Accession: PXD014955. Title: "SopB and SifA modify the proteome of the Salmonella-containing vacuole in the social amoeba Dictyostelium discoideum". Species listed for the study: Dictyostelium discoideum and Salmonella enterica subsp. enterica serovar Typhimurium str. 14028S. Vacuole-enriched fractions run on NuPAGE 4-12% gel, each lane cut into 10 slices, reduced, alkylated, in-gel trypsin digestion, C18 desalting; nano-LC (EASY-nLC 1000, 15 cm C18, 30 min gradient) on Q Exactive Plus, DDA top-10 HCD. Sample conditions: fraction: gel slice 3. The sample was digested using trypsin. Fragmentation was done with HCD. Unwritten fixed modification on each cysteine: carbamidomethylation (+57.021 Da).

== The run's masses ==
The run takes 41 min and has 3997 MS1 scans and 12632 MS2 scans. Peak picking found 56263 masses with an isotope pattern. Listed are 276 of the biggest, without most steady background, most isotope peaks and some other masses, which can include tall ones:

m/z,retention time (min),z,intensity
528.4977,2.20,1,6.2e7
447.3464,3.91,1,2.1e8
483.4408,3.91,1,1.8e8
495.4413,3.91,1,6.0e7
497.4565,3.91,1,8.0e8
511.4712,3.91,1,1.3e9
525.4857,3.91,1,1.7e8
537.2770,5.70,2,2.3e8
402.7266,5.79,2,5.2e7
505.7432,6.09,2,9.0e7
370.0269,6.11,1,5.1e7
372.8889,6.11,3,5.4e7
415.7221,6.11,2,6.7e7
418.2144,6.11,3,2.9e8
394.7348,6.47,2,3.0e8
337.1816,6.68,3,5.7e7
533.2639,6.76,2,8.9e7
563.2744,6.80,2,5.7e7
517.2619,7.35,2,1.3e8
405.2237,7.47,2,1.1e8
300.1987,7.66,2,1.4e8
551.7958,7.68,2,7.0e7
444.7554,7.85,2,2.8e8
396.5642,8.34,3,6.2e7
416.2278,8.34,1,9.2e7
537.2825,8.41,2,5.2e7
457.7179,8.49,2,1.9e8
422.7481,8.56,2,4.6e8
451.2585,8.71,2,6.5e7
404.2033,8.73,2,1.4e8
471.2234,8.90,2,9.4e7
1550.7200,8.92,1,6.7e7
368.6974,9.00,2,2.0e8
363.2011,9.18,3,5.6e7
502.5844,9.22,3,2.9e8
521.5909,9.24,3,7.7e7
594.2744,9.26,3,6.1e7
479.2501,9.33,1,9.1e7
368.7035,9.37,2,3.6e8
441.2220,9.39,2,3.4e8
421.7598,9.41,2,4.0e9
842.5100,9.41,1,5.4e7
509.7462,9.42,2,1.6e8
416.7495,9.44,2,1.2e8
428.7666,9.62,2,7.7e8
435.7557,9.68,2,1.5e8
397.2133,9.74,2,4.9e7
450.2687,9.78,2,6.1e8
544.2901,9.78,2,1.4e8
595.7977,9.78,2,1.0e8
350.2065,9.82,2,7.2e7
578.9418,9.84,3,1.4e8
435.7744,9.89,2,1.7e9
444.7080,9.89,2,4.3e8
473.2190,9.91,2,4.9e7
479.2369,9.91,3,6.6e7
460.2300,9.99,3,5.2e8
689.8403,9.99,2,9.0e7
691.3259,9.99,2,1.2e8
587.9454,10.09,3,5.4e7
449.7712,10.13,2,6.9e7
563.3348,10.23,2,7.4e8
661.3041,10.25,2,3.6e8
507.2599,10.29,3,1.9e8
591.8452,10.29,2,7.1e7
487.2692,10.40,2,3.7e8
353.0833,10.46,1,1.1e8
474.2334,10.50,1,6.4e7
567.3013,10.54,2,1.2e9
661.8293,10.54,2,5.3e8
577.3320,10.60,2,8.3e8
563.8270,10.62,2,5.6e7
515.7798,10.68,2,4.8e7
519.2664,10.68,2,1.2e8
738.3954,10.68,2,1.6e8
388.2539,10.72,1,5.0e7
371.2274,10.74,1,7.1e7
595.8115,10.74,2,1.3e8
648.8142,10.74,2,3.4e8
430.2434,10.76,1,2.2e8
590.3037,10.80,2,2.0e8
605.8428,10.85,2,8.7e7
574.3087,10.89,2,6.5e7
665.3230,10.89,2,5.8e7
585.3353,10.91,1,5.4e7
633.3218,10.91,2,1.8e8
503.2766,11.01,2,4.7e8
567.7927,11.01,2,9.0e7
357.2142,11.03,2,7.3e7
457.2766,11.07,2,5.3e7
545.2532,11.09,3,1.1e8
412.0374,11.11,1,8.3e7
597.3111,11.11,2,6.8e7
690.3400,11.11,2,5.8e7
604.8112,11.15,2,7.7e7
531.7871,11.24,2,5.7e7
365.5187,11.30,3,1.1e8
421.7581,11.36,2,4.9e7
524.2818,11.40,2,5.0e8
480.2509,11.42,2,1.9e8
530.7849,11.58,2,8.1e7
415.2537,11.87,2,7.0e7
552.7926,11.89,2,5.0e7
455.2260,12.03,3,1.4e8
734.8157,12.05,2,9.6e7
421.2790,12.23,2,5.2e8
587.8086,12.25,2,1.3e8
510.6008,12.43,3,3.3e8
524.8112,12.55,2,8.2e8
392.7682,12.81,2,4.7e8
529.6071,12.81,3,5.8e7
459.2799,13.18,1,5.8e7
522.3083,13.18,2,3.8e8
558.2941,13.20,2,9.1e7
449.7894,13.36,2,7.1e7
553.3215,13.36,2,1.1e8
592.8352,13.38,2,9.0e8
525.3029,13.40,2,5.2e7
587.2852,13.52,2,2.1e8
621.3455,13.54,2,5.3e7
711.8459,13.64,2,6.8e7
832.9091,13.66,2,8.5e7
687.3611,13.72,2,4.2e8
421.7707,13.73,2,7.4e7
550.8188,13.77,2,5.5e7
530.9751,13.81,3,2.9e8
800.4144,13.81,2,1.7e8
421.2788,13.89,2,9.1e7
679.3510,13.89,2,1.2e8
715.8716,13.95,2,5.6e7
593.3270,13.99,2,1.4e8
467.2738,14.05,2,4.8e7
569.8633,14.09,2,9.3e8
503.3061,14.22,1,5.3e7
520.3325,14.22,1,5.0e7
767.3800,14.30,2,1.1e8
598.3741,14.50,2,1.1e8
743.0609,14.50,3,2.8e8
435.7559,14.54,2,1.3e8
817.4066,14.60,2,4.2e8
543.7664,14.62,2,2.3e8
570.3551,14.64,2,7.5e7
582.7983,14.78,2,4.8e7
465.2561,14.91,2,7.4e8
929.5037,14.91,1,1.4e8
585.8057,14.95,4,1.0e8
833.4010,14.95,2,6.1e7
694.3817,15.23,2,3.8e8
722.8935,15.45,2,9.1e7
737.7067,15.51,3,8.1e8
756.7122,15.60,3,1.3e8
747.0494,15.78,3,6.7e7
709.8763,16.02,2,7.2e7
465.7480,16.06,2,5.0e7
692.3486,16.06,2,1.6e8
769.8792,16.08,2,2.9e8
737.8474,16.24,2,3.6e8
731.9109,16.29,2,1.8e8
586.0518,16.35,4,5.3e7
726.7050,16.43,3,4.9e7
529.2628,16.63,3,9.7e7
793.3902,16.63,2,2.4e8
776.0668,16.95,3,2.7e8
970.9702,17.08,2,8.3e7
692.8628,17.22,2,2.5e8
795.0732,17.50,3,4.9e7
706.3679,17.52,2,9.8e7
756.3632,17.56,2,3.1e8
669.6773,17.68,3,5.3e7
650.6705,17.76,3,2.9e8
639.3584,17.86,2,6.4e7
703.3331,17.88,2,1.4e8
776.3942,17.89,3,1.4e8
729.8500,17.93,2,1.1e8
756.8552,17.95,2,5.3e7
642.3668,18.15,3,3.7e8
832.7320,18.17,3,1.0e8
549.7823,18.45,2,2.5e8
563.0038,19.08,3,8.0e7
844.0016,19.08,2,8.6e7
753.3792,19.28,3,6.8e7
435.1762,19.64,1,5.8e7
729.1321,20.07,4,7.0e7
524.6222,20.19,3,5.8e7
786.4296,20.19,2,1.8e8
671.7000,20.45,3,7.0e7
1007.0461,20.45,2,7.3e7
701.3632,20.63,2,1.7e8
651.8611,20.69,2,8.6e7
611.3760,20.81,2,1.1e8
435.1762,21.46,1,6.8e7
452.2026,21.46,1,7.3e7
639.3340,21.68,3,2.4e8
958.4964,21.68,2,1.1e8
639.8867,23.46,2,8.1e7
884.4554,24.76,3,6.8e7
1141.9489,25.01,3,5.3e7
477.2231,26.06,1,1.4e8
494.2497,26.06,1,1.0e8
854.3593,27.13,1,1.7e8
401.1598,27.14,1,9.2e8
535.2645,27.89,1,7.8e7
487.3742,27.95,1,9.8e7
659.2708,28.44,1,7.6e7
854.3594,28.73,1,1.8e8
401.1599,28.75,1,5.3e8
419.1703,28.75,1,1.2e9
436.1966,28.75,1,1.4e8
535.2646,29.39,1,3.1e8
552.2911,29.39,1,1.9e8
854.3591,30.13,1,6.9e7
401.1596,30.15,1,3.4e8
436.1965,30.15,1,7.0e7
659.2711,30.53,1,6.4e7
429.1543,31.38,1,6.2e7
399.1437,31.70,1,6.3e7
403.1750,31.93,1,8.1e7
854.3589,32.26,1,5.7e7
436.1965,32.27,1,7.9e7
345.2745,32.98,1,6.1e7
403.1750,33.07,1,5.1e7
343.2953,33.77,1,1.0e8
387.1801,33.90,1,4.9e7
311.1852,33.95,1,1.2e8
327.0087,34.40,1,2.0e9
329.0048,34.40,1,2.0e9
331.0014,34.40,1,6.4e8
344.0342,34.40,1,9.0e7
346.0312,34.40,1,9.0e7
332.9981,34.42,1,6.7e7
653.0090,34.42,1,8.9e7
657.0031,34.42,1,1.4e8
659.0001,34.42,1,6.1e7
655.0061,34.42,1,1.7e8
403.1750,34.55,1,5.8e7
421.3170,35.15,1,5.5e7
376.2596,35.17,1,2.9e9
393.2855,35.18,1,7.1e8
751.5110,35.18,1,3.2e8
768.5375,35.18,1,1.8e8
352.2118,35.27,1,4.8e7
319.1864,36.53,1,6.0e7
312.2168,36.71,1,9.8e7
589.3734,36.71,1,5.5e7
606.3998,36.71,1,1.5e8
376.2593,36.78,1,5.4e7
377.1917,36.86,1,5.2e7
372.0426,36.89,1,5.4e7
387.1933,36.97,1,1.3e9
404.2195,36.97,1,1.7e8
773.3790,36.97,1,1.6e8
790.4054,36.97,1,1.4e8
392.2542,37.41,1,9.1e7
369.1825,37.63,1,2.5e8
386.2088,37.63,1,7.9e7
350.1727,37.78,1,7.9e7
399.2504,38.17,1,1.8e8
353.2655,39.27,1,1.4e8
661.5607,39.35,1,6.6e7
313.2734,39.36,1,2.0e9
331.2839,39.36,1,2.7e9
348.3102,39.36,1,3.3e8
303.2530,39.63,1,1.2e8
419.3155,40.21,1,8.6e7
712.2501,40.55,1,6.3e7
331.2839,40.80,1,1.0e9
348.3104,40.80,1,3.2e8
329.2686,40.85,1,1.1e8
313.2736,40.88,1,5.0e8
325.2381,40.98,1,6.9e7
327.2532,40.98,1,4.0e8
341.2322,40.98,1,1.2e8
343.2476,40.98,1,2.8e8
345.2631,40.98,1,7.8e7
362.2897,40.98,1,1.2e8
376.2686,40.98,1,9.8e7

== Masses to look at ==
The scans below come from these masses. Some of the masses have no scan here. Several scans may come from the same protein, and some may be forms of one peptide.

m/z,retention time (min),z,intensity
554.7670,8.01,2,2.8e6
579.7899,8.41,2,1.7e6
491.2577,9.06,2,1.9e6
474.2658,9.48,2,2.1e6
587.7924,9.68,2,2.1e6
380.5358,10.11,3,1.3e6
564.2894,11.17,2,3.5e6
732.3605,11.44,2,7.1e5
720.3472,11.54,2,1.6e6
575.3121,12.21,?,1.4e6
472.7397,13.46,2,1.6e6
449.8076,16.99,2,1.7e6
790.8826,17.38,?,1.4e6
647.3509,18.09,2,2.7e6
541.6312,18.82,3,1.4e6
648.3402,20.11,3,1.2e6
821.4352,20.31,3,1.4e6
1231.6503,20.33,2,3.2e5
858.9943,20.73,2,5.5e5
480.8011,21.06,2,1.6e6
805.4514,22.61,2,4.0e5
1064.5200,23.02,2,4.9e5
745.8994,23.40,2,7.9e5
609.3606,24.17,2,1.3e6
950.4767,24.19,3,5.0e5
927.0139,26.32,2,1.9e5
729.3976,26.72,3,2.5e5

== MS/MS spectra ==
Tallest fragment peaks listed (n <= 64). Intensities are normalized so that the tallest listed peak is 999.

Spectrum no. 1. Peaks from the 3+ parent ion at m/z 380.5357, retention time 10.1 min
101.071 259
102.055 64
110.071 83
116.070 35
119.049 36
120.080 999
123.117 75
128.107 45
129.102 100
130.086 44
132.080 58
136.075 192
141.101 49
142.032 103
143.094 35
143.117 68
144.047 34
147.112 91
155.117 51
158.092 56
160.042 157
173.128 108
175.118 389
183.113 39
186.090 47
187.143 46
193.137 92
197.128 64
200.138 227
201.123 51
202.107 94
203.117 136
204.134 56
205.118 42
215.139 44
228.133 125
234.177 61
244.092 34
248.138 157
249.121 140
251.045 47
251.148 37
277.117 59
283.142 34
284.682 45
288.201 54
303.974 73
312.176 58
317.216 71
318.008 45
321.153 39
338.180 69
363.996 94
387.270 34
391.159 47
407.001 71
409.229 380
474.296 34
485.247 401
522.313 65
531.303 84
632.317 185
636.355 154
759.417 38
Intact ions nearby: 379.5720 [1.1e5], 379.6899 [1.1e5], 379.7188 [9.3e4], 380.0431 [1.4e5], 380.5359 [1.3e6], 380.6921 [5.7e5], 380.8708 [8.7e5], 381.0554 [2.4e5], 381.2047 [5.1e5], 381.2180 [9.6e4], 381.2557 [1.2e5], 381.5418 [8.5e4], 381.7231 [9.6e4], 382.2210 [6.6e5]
Call: FENLNLPHR
Confidence in the match: 99%
What each peak is: y1 175.118, y2 312.176, y3 409.229, y3²⁺ 205.118, y4 522.313, y5 636.355, b2 277.117, b3 391.159, y1-NH3 158.092, a2 249.121, E immonium 102.055, H immonium 110.071, F immonium 120.080

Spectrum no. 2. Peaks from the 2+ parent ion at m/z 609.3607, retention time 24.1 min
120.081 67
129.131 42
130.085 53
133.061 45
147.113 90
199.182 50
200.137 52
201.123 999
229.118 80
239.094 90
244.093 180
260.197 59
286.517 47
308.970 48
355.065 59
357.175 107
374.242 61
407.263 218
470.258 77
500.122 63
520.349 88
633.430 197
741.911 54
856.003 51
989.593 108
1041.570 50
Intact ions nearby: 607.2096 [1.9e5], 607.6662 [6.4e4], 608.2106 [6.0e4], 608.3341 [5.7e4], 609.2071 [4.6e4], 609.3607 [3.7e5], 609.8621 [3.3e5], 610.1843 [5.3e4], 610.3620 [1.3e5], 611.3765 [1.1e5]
Call: DINEILIFLK
Confidence in the match: 99%
What each peak is: y1 147.113, y2 260.197, y3 407.263, y4 520.349, y5 633.430, y8 989.593, b2 229.118, y1-NH3 130.085, a2 201.123, int. NE 244.093, int. INE 357.175, int. LIF 374.242, int. INEI 470.258, F immonium 120.081

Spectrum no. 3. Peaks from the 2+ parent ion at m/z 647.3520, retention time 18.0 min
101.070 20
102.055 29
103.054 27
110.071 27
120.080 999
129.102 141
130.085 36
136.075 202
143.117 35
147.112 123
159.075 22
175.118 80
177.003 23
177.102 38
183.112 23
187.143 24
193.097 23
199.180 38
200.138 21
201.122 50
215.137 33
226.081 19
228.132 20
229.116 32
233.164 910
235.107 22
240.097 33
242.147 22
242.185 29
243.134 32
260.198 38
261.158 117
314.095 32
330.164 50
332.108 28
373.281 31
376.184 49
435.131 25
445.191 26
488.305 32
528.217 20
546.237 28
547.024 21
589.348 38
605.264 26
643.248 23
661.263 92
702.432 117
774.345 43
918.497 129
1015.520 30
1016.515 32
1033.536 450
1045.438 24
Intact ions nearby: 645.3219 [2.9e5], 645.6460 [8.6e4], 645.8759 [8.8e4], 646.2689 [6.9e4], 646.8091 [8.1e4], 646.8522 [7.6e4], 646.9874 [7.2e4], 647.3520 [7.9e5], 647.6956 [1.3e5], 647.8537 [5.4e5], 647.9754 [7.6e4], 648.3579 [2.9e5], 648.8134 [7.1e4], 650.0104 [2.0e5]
Call: FIDSELTDIIK
Confidence in the match: 99%
What each peak is: y1 147.112, y2 260.198, y3 373.281, y4 488.305, y5 589.348, y6 702.432, y8 918.497, y9 1033.536, b2 261.158, b3 376.184, y1-H2O 129.102, y1-NH3 130.085, y2-H2O 242.185, y9-H2O 1015.520, y9-NH3 1016.515, a2 233.164, int. LT-CO 187.143, int. ID-CO 201.122, int. LT 215.137, int. ID 229.116, int. EL 243.134, int. DSE-H2O 314.095, int. SEL 330.164, int. DSE 332.108, int. IDSE 445.191, E immonium 102.055, F immonium 120.080

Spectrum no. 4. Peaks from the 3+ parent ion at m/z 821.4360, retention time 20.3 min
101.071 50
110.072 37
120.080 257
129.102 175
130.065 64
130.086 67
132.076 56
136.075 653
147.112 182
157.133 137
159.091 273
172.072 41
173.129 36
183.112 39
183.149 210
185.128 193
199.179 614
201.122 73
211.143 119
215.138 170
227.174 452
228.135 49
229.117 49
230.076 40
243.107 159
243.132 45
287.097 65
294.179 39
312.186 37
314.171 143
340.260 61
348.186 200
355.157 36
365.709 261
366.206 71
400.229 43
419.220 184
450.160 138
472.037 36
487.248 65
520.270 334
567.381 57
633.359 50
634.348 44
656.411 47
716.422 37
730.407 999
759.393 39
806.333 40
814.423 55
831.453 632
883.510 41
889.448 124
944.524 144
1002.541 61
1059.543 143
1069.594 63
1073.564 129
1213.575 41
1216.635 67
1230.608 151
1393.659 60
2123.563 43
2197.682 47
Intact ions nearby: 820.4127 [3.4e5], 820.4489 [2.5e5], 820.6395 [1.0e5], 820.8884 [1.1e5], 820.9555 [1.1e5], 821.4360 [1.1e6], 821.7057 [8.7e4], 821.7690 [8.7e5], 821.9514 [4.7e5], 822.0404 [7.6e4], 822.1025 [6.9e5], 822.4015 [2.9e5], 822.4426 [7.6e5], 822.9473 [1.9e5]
Call: LIITGTNLGWYGNDITPITANSK
Confidence in the match: 99%
What each peak is: y1 147.112, y3 348.186, y4 419.220, y5 520.270, y6 633.359, y7 730.407, y7²⁺ 365.709, y8 831.453, y9 944.524, b2 227.174, b3 340.260, b9 883.510, b10 1069.594, y1-H2O 129.102, y1-NH3 130.086, y8-NH3 814.423, a2 199.179, int. GN 172.072, int. PI-CO 183.149, int. DI-CO 201.122, int. PI 211.143, int. IT 215.138, int. NL 228.135, int. DI 229.117, int. ND 230.076, int. GND 287.097, int. YGND 450.160, Y immonium 136.075, W immonium 159.091

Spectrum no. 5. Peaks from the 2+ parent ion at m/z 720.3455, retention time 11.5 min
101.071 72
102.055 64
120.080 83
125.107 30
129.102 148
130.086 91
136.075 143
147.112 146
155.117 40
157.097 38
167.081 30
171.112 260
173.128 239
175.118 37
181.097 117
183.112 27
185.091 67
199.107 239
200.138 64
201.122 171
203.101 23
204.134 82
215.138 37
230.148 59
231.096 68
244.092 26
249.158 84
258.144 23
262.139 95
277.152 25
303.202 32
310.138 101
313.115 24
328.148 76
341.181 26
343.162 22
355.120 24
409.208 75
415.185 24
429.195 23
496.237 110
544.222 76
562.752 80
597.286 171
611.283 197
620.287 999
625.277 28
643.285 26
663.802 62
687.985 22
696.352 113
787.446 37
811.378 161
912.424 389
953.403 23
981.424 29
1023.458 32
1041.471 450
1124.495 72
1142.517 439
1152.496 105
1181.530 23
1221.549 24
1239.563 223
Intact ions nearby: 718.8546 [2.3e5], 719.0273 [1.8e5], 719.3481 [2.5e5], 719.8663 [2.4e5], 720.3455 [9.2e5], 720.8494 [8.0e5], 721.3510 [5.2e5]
Call: LSPTETDVTSFDK
Confidence in the match: 99%
What each peak is: y1 147.112, y2 262.139, y3 409.208, y4 496.237, y5 597.286, y6 696.352, y7 811.378, y8 912.424, y9 1041.471, y10 1142.517, y11 1239.563, y11²⁺ 620.287, y12²⁺ 663.802, b2 201.122, y1-H2O 129.102, y1-NH3 130.086, y9-H2O 1023.458, y10-H2O 1124.495, y10-H2O²⁺ 562.752, y11-H2O 1221.549, y11-H2O²⁺ 611.283, b2-H2O 183.112, a2 173.128, int. SP-CO 157.097, int. SP-H2O 167.081, int. PT-CO 171.112, int. PT-H2O 181.097, int. SP 185.091, int. PT 199.107, int. TE-CO 203.101, int. TE 231.096, int. PTE-H2O 310.138, int. PTE 328.148, int. PTET 429.195, int. PTETD 544.222, E immonium 102.055, F immonium 120.080

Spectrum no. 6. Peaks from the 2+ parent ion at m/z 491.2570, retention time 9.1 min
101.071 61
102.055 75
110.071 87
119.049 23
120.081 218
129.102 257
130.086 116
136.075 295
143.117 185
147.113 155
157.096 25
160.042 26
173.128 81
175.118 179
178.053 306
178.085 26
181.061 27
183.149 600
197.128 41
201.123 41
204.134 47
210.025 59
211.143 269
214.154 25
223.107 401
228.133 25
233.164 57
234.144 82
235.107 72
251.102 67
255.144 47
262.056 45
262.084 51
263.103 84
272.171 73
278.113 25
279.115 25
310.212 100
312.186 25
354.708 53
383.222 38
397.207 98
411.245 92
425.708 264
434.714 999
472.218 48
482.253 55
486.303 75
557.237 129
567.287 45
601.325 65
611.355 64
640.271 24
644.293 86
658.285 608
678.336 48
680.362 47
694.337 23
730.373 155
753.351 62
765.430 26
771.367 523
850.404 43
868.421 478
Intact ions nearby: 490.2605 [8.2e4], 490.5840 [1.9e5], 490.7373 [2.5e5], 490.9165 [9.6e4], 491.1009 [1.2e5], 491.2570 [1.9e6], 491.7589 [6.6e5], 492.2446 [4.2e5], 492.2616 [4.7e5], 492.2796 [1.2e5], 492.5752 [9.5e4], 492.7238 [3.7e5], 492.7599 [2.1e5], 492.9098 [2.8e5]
Call: IPLTCYSK
Confidence in the match: 99%
What each peak is: y1 147.113, y2 234.144, y3 397.207, y4 557.237, y5 658.285, y6 771.367, y7 868.421, y7²⁺ 434.714, b2 211.143, y1-H2O 129.102, y1-NH3 130.086, y5-H2O 640.271, y6-H2O 753.351, y7-H2O 850.404, y7-H2O²⁺ 425.708, a2 183.149, p-H2O²⁺ 482.253, int. YS-CO 223.107, int. YS 251.102, int. TC 262.084, int. PLTC 472.218, Y immonium 136.075

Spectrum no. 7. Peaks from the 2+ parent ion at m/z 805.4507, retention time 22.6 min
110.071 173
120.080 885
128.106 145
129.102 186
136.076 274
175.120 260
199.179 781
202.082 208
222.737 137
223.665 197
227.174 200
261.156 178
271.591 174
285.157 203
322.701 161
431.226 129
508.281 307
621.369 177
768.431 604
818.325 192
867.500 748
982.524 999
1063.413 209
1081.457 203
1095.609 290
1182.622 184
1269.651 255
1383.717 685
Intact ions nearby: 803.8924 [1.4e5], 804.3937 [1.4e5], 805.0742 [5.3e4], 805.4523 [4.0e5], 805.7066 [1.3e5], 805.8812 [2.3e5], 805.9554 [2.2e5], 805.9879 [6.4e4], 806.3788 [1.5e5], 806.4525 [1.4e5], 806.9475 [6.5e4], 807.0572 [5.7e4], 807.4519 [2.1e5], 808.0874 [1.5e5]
Call: ILNSSLDVFIGYLR
Confidence in the match: 99%
What each peak is: y1 175.120, y4 508.281, y5 621.369, y6 768.431, y7 867.500, y8 982.524, y9 1095.609, y10 1182.622, y11 1269.651, y12 1383.717, b2 227.174, a2 199.179, int. NS 202.082, int. FI 261.156, F immonium 120.080, Y immonium 136.076

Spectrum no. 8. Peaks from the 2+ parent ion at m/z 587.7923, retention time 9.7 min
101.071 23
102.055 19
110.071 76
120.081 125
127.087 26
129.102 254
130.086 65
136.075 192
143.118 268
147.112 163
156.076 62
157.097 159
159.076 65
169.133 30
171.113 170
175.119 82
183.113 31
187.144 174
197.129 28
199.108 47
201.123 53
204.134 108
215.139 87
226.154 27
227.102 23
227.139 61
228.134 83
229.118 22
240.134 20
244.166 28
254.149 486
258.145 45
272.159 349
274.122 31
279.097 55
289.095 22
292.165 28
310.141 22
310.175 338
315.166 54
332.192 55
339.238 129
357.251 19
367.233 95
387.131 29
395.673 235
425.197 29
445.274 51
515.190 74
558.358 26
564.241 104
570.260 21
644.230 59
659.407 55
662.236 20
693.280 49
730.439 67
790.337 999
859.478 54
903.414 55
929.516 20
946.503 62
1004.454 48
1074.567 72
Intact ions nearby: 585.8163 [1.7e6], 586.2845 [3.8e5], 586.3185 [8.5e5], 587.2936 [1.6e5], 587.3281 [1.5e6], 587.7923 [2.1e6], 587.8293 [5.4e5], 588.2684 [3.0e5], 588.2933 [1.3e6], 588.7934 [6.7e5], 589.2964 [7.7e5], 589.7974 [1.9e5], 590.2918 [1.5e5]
Call: GLTIPECQEK
Confidence in the match: 99%
What each peak is: y1 147.112, y4 564.241, y5 693.280, y6 790.337, y6²⁺ 395.673, y7 903.414, b2 171.113, b3 272.159, y1-H2O 129.102, y1-NH3 130.086, y2-H2O 258.145, b3-H2O 254.149, b4-H2O 367.233, a2 143.118, a3 244.166, int. LT-CO 187.144, int. LT-H2O 197.129, int. PE-CO 199.108, int. LT 215.139, int. PE 227.102, int. CQ 289.095, int. PEC 387.131, int. PECQ 515.190, int. PECQE 644.230, Q immonium 101.071, E immonium 102.055

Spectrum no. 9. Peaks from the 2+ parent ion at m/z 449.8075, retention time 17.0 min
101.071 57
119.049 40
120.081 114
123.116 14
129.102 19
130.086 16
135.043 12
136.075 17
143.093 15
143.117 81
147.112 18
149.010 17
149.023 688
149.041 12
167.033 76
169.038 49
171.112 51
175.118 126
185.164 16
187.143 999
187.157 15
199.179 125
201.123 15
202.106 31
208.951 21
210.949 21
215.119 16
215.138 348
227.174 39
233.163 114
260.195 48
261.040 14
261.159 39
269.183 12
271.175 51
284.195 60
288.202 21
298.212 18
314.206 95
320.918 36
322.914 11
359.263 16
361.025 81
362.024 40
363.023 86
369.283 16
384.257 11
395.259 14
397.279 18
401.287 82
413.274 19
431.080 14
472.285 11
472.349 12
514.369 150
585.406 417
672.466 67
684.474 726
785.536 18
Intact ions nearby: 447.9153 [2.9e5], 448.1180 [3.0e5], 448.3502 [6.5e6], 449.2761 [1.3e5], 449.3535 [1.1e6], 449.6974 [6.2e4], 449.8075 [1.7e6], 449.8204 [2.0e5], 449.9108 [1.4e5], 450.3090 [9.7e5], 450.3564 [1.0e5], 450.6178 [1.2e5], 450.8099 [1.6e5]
Call: TLVALLIR
Confidence in the match: 99%
What each peak is: y1 175.118, y2 288.202, y3 401.287, y4 514.369, y5 585.406, y6 684.474, b2 215.138, b3 314.206, y2-NH3 271.175, y3-NH3 384.257, a2 187.143, int. VA-CO 143.117, int. VA 171.112, int. LL-CO 199.179, int. LL 227.174, int. LVA 284.195, int. ALL 298.212, int. LVAL 397.279

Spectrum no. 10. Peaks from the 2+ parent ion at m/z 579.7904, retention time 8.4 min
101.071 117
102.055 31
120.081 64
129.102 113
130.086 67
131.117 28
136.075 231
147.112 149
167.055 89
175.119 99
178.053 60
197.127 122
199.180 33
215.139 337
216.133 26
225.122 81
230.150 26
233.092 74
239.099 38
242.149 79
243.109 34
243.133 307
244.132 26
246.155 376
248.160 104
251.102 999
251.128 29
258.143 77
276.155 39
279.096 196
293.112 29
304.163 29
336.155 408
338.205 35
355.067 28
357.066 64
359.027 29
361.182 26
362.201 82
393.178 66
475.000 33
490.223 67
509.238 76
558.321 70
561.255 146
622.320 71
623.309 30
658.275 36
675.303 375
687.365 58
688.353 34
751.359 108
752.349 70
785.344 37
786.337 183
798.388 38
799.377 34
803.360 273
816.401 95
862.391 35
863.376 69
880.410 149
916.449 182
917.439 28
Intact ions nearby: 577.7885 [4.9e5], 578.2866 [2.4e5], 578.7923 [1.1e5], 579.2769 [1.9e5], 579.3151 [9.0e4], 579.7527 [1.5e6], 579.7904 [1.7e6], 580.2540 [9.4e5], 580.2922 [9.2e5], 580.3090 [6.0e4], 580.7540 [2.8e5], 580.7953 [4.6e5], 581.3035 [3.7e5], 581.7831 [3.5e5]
Call: ELIQNAEDAR
Confidence in the match: 99%
What each peak is: y1 175.119, y2 246.155, y3 361.182, y4 490.223, y5 561.255, y6 675.303, y7 803.360, y8 916.449, b2 243.133, b7 798.388, y6-NH3 658.275, y7-H2O 785.344, y7-NH3 786.337, y7-H2O²⁺ 393.178, b2-H2O 225.122, b3-H2O 338.205, a1 102.055, a2 215.139, Q immonium 101.071

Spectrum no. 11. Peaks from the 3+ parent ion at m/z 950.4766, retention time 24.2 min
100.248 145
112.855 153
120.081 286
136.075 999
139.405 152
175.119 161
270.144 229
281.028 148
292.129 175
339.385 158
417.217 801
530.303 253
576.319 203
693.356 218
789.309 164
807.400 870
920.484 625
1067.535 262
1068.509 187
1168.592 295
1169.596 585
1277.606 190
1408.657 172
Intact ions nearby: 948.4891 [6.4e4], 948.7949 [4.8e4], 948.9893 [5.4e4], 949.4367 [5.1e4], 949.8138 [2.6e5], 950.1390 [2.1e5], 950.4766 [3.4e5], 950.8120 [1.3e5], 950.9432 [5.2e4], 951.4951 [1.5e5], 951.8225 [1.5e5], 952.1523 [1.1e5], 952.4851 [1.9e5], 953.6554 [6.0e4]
Call: ISSLLSNQDSIETYQTFINYLNQR picked at isotope +2
Confidence in the match: 80%
What each peak is: y1 175.119, y3 417.217, y4 530.303, y5 693.356, y6 807.400, y7 920.484, y8 1067.535, y9 1168.592, b3-H2O 270.144, F immonium 120.081, Y immonium 136.075, y9+i 1169.596

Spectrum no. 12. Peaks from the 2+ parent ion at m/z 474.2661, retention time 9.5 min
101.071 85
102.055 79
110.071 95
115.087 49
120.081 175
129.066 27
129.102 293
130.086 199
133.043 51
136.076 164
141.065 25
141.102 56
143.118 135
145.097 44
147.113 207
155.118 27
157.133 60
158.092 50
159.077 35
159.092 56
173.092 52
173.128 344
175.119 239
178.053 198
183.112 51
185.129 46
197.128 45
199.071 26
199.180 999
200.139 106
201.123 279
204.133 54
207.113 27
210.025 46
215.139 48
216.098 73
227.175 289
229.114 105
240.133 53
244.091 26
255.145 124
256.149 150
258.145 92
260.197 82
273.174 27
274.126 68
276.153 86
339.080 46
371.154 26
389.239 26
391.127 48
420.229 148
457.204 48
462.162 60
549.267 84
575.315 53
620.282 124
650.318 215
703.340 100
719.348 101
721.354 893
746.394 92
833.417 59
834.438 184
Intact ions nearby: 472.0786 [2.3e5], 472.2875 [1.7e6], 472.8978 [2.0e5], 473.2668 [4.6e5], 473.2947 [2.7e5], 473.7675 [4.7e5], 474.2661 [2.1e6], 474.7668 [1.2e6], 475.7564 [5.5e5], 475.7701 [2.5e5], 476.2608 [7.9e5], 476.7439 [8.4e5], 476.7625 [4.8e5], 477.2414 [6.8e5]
Call: LLATECLK
Confidence in the match: 99%
What each peak is: y1 147.113, y2 260.197, y3 420.229, y4 549.267, y5 650.318, y6 721.354, y7 834.438, b2 227.175, y1-H2O 129.102, y1-NH3 130.086, y6-H2O 703.340, a2 199.180, int. AT-CO 145.097, int. LA-CO 157.133, int. AT 173.092, int. LA 185.129, int. TEC 391.127, int. ATEC 462.162, E immonium 102.055, C(cam) immonium 133.043

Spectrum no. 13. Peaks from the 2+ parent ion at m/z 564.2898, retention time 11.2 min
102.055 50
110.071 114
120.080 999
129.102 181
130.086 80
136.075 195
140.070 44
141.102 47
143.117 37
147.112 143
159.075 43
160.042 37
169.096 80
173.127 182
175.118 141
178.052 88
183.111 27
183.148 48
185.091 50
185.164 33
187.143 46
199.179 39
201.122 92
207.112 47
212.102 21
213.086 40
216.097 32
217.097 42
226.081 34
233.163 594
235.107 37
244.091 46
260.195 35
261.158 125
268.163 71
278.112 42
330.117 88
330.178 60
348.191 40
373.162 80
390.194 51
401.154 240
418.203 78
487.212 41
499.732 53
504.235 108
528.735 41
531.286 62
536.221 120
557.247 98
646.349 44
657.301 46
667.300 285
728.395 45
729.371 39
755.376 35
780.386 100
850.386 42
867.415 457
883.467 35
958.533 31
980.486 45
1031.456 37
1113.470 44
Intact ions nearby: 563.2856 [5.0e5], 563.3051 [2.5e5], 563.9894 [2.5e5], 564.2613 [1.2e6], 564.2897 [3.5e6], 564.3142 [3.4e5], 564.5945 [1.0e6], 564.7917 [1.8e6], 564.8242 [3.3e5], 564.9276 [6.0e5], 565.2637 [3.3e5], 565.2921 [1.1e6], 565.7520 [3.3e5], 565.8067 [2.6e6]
Call: FLSIYNNEK
Confidence in the match: 99%
What each peak is: y1 147.112, y3 390.194, y4 504.235, y5 667.300, y6 780.386, y7 867.415, y8 980.486, b2 261.158, b3 348.191, y1-H2O 129.102, y1-NH3 130.086, y3-NH3 373.162, y4-NH3 487.212, y7-NH3 850.386, b3-H2O 330.178, a2 233.163, int. LS-CO 173.127, int. LS-H2O 183.111, int. LS 201.122, int. NE-CO 216.097, int. NE-H2O 226.081, int. NE 244.091, int. YN 278.112, E immonium 102.055, F immonium 120.080, Y immonium 136.075

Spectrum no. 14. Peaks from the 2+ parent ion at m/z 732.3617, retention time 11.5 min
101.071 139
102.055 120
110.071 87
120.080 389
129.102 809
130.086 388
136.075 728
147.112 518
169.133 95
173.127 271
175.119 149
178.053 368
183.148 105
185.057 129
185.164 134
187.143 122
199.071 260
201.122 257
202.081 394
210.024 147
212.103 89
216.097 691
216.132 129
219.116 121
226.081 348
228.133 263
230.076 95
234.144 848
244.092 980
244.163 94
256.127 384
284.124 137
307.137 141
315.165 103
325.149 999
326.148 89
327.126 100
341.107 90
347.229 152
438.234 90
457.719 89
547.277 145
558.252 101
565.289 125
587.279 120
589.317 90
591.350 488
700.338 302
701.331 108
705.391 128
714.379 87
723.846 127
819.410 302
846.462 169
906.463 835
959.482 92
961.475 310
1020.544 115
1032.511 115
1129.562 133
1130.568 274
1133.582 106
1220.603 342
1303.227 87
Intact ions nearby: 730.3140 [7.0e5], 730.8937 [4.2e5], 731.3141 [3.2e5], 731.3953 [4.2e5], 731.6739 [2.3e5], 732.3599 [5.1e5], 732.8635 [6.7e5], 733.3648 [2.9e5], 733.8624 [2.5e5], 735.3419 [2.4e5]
Call: NESNLSNNPFISK
Confidence in the match: 95%
What each peak is: y1 147.112, y2 234.144, y3 347.229, y5 591.350, y6 705.391, y8 906.463, y10 1133.582, b2 244.092, b5 558.252, y1-H2O 129.102, y1-NH3 130.086, y2-H2O 216.132, b2-H2O 226.081, a2 216.097, p-NH3²⁺ 723.846, int. SNL 315.165, E immonium 102.055, F immonium 120.080

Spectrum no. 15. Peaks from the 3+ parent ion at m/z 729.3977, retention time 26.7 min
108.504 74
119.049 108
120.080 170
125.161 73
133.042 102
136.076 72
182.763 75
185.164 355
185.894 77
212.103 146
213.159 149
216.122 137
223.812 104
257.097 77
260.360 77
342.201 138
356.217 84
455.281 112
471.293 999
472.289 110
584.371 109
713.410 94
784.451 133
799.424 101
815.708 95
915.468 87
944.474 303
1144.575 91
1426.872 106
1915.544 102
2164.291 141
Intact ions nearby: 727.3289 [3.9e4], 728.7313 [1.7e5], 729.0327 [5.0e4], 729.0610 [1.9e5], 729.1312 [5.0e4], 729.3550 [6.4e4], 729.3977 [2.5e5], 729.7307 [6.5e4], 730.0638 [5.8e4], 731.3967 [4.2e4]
Call: VIEILCAIQSLCAEIPNLK picked at isotope +2
Confidence in the match: 99%
What each peak is: y4 471.293, y5 584.371, y6 713.410, y7 784.451, y8 944.474, y10 1144.575, b2 213.159, b3 342.201, b4 455.281, b7 799.424, a2 185.164, int. PN 212.103, int. IEI 356.217, C(cam) immonium 133.042

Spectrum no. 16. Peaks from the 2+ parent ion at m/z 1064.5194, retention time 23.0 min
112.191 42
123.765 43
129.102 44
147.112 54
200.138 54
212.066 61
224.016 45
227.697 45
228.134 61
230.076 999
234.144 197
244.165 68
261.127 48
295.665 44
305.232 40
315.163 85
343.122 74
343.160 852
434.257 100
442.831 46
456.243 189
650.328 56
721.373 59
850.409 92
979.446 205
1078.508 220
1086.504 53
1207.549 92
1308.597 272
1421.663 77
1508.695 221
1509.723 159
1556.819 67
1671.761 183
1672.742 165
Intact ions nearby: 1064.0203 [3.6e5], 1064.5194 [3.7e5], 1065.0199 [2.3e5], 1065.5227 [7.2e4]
Call: DNIIYSLTEVEEASESLSK picked at isotope +1
Confidence in the match: 99%
What each peak is: y1 147.112, y2 234.144, y4 434.257, y6 650.328, y7 721.373, y8 850.409, y9 979.446, y10 1078.508, y11 1207.549, y12 1308.597, y13 1421.663, y14 1508.695, y15 1671.761, b2 230.076, b3 343.160, b4 456.243, y1-H2O 129.102, b2-H2O 212.066, a3 315.163, int. NI-CO 200.138, int. NI 228.134

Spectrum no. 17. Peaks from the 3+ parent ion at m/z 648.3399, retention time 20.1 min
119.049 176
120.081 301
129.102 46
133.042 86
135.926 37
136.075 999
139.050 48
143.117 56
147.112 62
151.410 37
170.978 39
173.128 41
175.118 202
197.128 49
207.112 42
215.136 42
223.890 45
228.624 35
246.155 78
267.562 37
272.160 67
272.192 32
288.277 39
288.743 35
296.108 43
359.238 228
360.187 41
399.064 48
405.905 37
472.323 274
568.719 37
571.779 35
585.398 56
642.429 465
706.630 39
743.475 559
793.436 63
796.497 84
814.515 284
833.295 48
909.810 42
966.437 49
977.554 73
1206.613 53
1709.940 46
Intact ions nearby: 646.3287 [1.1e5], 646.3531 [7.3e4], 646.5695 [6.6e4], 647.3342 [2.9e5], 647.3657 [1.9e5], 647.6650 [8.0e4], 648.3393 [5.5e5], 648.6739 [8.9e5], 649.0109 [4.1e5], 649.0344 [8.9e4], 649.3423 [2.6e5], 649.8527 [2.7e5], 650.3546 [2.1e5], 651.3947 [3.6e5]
Call: VGLTNYASCYATGLLLAR
Confidence in the match: 99%
What each peak is: y1 175.118, y2 246.155, y3 359.238, y4 472.323, y6 642.429, y7 743.475, y8 814.515, b9 966.437, y8-H2O 796.497, a2 129.102, int. GLT 272.160, C(cam) immonium 133.042, Y immonium 136.075

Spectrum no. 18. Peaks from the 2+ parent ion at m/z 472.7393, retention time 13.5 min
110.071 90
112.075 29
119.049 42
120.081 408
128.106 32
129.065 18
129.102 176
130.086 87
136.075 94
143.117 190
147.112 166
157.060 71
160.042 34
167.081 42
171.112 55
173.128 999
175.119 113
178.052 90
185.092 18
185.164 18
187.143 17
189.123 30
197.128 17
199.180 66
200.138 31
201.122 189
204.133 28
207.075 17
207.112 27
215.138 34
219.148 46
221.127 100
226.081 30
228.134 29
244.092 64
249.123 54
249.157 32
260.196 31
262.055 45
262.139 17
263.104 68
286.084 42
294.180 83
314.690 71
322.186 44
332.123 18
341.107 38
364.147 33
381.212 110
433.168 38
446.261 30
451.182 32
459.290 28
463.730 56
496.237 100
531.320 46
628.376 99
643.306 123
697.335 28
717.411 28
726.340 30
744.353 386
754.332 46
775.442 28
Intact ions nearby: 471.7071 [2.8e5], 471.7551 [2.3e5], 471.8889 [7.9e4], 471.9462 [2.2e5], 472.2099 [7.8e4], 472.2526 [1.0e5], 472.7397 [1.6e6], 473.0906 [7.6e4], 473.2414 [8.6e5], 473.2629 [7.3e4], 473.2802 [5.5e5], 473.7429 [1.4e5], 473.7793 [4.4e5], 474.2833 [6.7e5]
Call: SLTFDSFK
Confidence in the match: 99%
What each peak is: y1 147.112, y2 294.180, y3 381.212, y4 496.237, y5 643.306, y6 744.353, b2 201.122, y1-H2O 129.102, y1-NH3 130.086, y6-H2O 726.340, a2 173.128, p-H2O²⁺ 463.730, int. LT-CO 187.143, int. LT-H2O 197.128, int. LT 215.138, int. TF-CO 221.127, int. TF 249.123, int. FD 263.104, int. TFD 364.147, int. TFDS 451.182, F immonium 120.081

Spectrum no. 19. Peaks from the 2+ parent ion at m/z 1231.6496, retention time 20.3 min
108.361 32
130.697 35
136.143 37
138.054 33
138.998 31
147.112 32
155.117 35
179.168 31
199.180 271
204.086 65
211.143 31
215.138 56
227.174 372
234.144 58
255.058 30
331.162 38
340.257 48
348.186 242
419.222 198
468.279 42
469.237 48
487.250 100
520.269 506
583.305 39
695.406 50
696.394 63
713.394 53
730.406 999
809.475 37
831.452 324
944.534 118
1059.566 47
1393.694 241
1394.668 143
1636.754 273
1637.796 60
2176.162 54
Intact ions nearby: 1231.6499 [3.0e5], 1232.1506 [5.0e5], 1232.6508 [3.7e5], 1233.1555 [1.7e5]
Same neutral mass as scan 4, in a different charge state and at about the same time. Shared peaks include that scan's b3, y1, y3, y4, y5, y7, y8 and y9.
Call: LIITGTNLGWYGNDITPITANSK
Confidence in the match: 99%
What each peak is: y1 147.112, y2 234.144, y3 348.186, y4 419.222, y5 520.269, y7 730.406, y8 831.452, y9 944.534, y10 1059.566, y13 1393.694, b2 227.174, b3 340.257, y3-NH3 331.162, b7-H2O 695.406, b7-NH3 696.394, b8-NH3 809.475, a2 199.180, int. PI 211.143, int. IT 215.138

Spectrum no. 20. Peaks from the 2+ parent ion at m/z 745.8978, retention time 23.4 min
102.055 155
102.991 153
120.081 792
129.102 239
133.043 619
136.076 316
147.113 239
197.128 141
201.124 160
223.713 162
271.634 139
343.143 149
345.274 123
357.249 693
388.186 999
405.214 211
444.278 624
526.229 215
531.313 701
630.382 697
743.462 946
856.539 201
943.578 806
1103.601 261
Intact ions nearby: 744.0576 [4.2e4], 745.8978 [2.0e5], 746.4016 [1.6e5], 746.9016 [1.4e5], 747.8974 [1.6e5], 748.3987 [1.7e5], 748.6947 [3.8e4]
Call: [Gln->pyro-Glu]-QYLCSLLVSSPLK
Confidence in the match: 99%
What each peak is: y1 147.113, y3 357.249, y4 444.278, y5 531.313, y6 630.382, y7 743.462, y8 856.539, y9 943.578, y10 1103.601, b3 388.186, y1-H2O 129.102, int. SL 201.124, C(cam) immonium 133.043, Y immonium 136.076

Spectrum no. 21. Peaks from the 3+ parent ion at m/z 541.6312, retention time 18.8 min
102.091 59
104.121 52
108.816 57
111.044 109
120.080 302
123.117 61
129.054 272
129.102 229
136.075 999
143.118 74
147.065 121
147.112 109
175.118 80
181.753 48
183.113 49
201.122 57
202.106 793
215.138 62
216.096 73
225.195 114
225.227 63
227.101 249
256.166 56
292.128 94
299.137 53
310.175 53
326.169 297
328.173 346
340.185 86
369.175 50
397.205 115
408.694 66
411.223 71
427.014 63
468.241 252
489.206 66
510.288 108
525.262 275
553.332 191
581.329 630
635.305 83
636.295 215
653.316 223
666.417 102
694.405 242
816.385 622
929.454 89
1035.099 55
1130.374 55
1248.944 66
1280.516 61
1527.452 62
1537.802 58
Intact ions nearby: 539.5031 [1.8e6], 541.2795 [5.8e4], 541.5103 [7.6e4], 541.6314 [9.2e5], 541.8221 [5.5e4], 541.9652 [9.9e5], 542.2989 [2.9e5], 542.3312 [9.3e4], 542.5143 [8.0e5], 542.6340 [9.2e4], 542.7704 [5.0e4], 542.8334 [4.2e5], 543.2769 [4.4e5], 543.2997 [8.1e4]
Call: LPEVAALIYQNTYK
Confidence in the match: 99%
What each peak is: y1 147.112, y2 310.175, y3 411.223, y4 525.262, y5 653.316, y6 816.385, y6²⁺ 408.694, y7 929.454, b3 340.185, b5 510.288, b6 581.329, b7 694.405, y1-H2O 129.102, y5-H2O 635.305, y5-NH3 636.295, a6 553.332, a7 666.417, int. NT 216.096, int. PE 227.101, int. AAL 256.166, int. YQ 292.128, int. PEV 326.169, int. PEVA 397.205, int. PEVAA 468.241, Y immonium 136.075

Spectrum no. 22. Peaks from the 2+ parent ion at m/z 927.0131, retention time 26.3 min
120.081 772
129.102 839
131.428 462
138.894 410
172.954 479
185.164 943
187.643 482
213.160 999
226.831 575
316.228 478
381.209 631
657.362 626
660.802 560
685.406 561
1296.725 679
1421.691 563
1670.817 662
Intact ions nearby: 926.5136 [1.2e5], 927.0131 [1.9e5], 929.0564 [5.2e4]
Call: VINTQDIANIILYFSK picked at isotope +1
Confidence in the match: 75%
What each peak is: y3 381.209, y5 657.362, y11 1296.725, b2 213.160, y1-H2O 129.102, a2 185.164, F immonium 120.081

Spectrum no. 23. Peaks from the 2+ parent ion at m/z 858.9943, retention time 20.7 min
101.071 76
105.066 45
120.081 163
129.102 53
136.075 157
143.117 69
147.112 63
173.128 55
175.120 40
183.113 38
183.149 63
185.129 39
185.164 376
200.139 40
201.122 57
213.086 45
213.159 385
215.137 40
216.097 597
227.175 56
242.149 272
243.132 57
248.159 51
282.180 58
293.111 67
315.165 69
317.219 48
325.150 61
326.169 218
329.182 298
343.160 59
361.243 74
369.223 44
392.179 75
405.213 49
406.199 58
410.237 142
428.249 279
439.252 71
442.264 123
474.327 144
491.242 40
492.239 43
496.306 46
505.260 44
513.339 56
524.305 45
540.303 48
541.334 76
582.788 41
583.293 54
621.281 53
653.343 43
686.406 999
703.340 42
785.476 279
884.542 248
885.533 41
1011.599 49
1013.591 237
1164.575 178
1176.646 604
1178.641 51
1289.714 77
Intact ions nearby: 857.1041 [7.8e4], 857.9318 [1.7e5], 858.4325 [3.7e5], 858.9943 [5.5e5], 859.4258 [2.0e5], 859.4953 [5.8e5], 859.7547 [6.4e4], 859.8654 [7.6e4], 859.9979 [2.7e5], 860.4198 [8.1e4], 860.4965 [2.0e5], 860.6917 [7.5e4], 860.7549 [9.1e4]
Call: LVSQIYEVVPDILTK
Confidence in the match: 99%
What each peak is: y1 147.112, y2 248.159, y3 361.243, y4 474.327, y6 686.406, y7 785.476, y8 884.542, y9 1013.591, y10 1176.646, b2 213.159, b4 428.249, b5 541.334, y1-H2O 129.102, b3-H2O 282.180, b4-H2O 410.237, b5-NH3 524.305, a2 185.164, a5 513.339, int. PD 213.086, int. LT 215.137, int. SQ 216.097, int. IL 227.175, int. QI 242.149, int. YE 293.111, int. VSQ 315.165, int. PDI 326.169, int. SQI 329.182, int. YEV 392.179, int. QIY 405.213, int. PDIL 439.252, int. IYEV 505.260, int. PDILT 540.303, Q immonium 101.071, Y immonium 136.075

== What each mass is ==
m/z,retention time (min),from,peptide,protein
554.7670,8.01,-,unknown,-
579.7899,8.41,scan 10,ELIQNAEDAR,Sacsin/Nov domain-containing protein (Q55EK6)
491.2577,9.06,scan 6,IPLTCYSK,Sacsin/Nov domain-containing protein (Q55EK6)
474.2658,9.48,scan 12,LLATECLK,Uncharacterized protein (Q54GC3)
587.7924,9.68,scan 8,GLTIPECQEK,cs
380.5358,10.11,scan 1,FENLNLPHR,kxcB
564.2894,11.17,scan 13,FLSIYNNEK,Sacsin/Nov domain-containing protein (Q55EK6)
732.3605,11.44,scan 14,NESNLSNNPFISK,kxcB
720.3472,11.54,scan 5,LSPTETDVTSFDK,Sacsin/Nov domain-containing protein (Q55EK6)
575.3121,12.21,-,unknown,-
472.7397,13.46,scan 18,SLTFDSFK,Uncharacterized protein (Q54GC3)
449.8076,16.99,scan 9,TLVALLIR,Uncharacterized protein (Q54GC3)
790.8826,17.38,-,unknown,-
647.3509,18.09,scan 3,FIDSELTDIIK,Sacsin/Nov domain-containing protein (Q55EK6)
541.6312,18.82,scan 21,LPEVAALIYQNTYK,cs
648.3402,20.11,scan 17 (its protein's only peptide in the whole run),VGLTNYASCYATGLLLAR,rpl5 (rests on one peptide)
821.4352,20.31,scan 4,LIITGTNLGWYGNDITPITANSK,GP138B
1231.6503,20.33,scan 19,LIITGTNLGWYGNDITPITANSK,GP138B
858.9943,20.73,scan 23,LVSQIYEVVPDILTK,cs
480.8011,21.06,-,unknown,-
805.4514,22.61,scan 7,ILNSSLDVFIGYLR,Sacsin/Nov domain-containing protein (Q55EK6)
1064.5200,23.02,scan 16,DNIIYSLTEVEEASESLSK picked at isotope +1,Sacsin/Nov domain-containing protein (Q55EK6)
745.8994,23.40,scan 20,[Gln->pyro-Glu]-QYLCSLLVSSPLK,Sacsin/Nov domain-containing protein (Q55EK6)
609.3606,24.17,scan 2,DINEILIFLK,Sacsin/Nov domain-containing protein (Q55EK6)
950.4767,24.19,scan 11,ISSLLSNQDSIETYQTFINYLNQR picked at isotope +2 (uncertain),"Sacsin/Nov domain-containing protein (Q55EK6), if the peptide is right"
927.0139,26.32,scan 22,VINTQDIANIILYFSK picked at isotope +1 (uncertain),"Sacsin/Nov domain-containing protein (Q55EK6), if the peptide is right"
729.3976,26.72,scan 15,VIEILCAIQSLCAEIPNLK picked at isotope +2,Uncharacterized protein (Q54GC3)

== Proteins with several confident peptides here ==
- Scans 1 and 14: 2 peptides of Kinase and exchange factor for Rac B (kxcB, Q54C71). These scans cover residues 412-424 and 592-600 of its 1125 residues.
- Scans 2, 3, 5, 6, 7, 10, 13, 16 and 20: 9 peptides of Sacsin/Nov domain-containing protein (DDB_G0268848, Q55EK6). These scans cover residues 30-39, 216-225, 386-404, 525-545, 701-713, 942-955, 1610-1618 and 1922-1932 of its 2660 residues. Scans 11 and 22 may belong here too.
- Scans 8, 21 and 23: 3 peptides of Citrate synthase, mitochondrial (cs, Q553V1). These scans cover residues 86-95, 200-213 and 368-382 of its 460 residues.
- Scans 9, 12, 15 and 18: 4 peptides of Uncharacterized protein (DDB_G0290359, Q54GC3). These scans cover residues 244-251, 541-548, 729-747 and 841-848 of its 946 residues.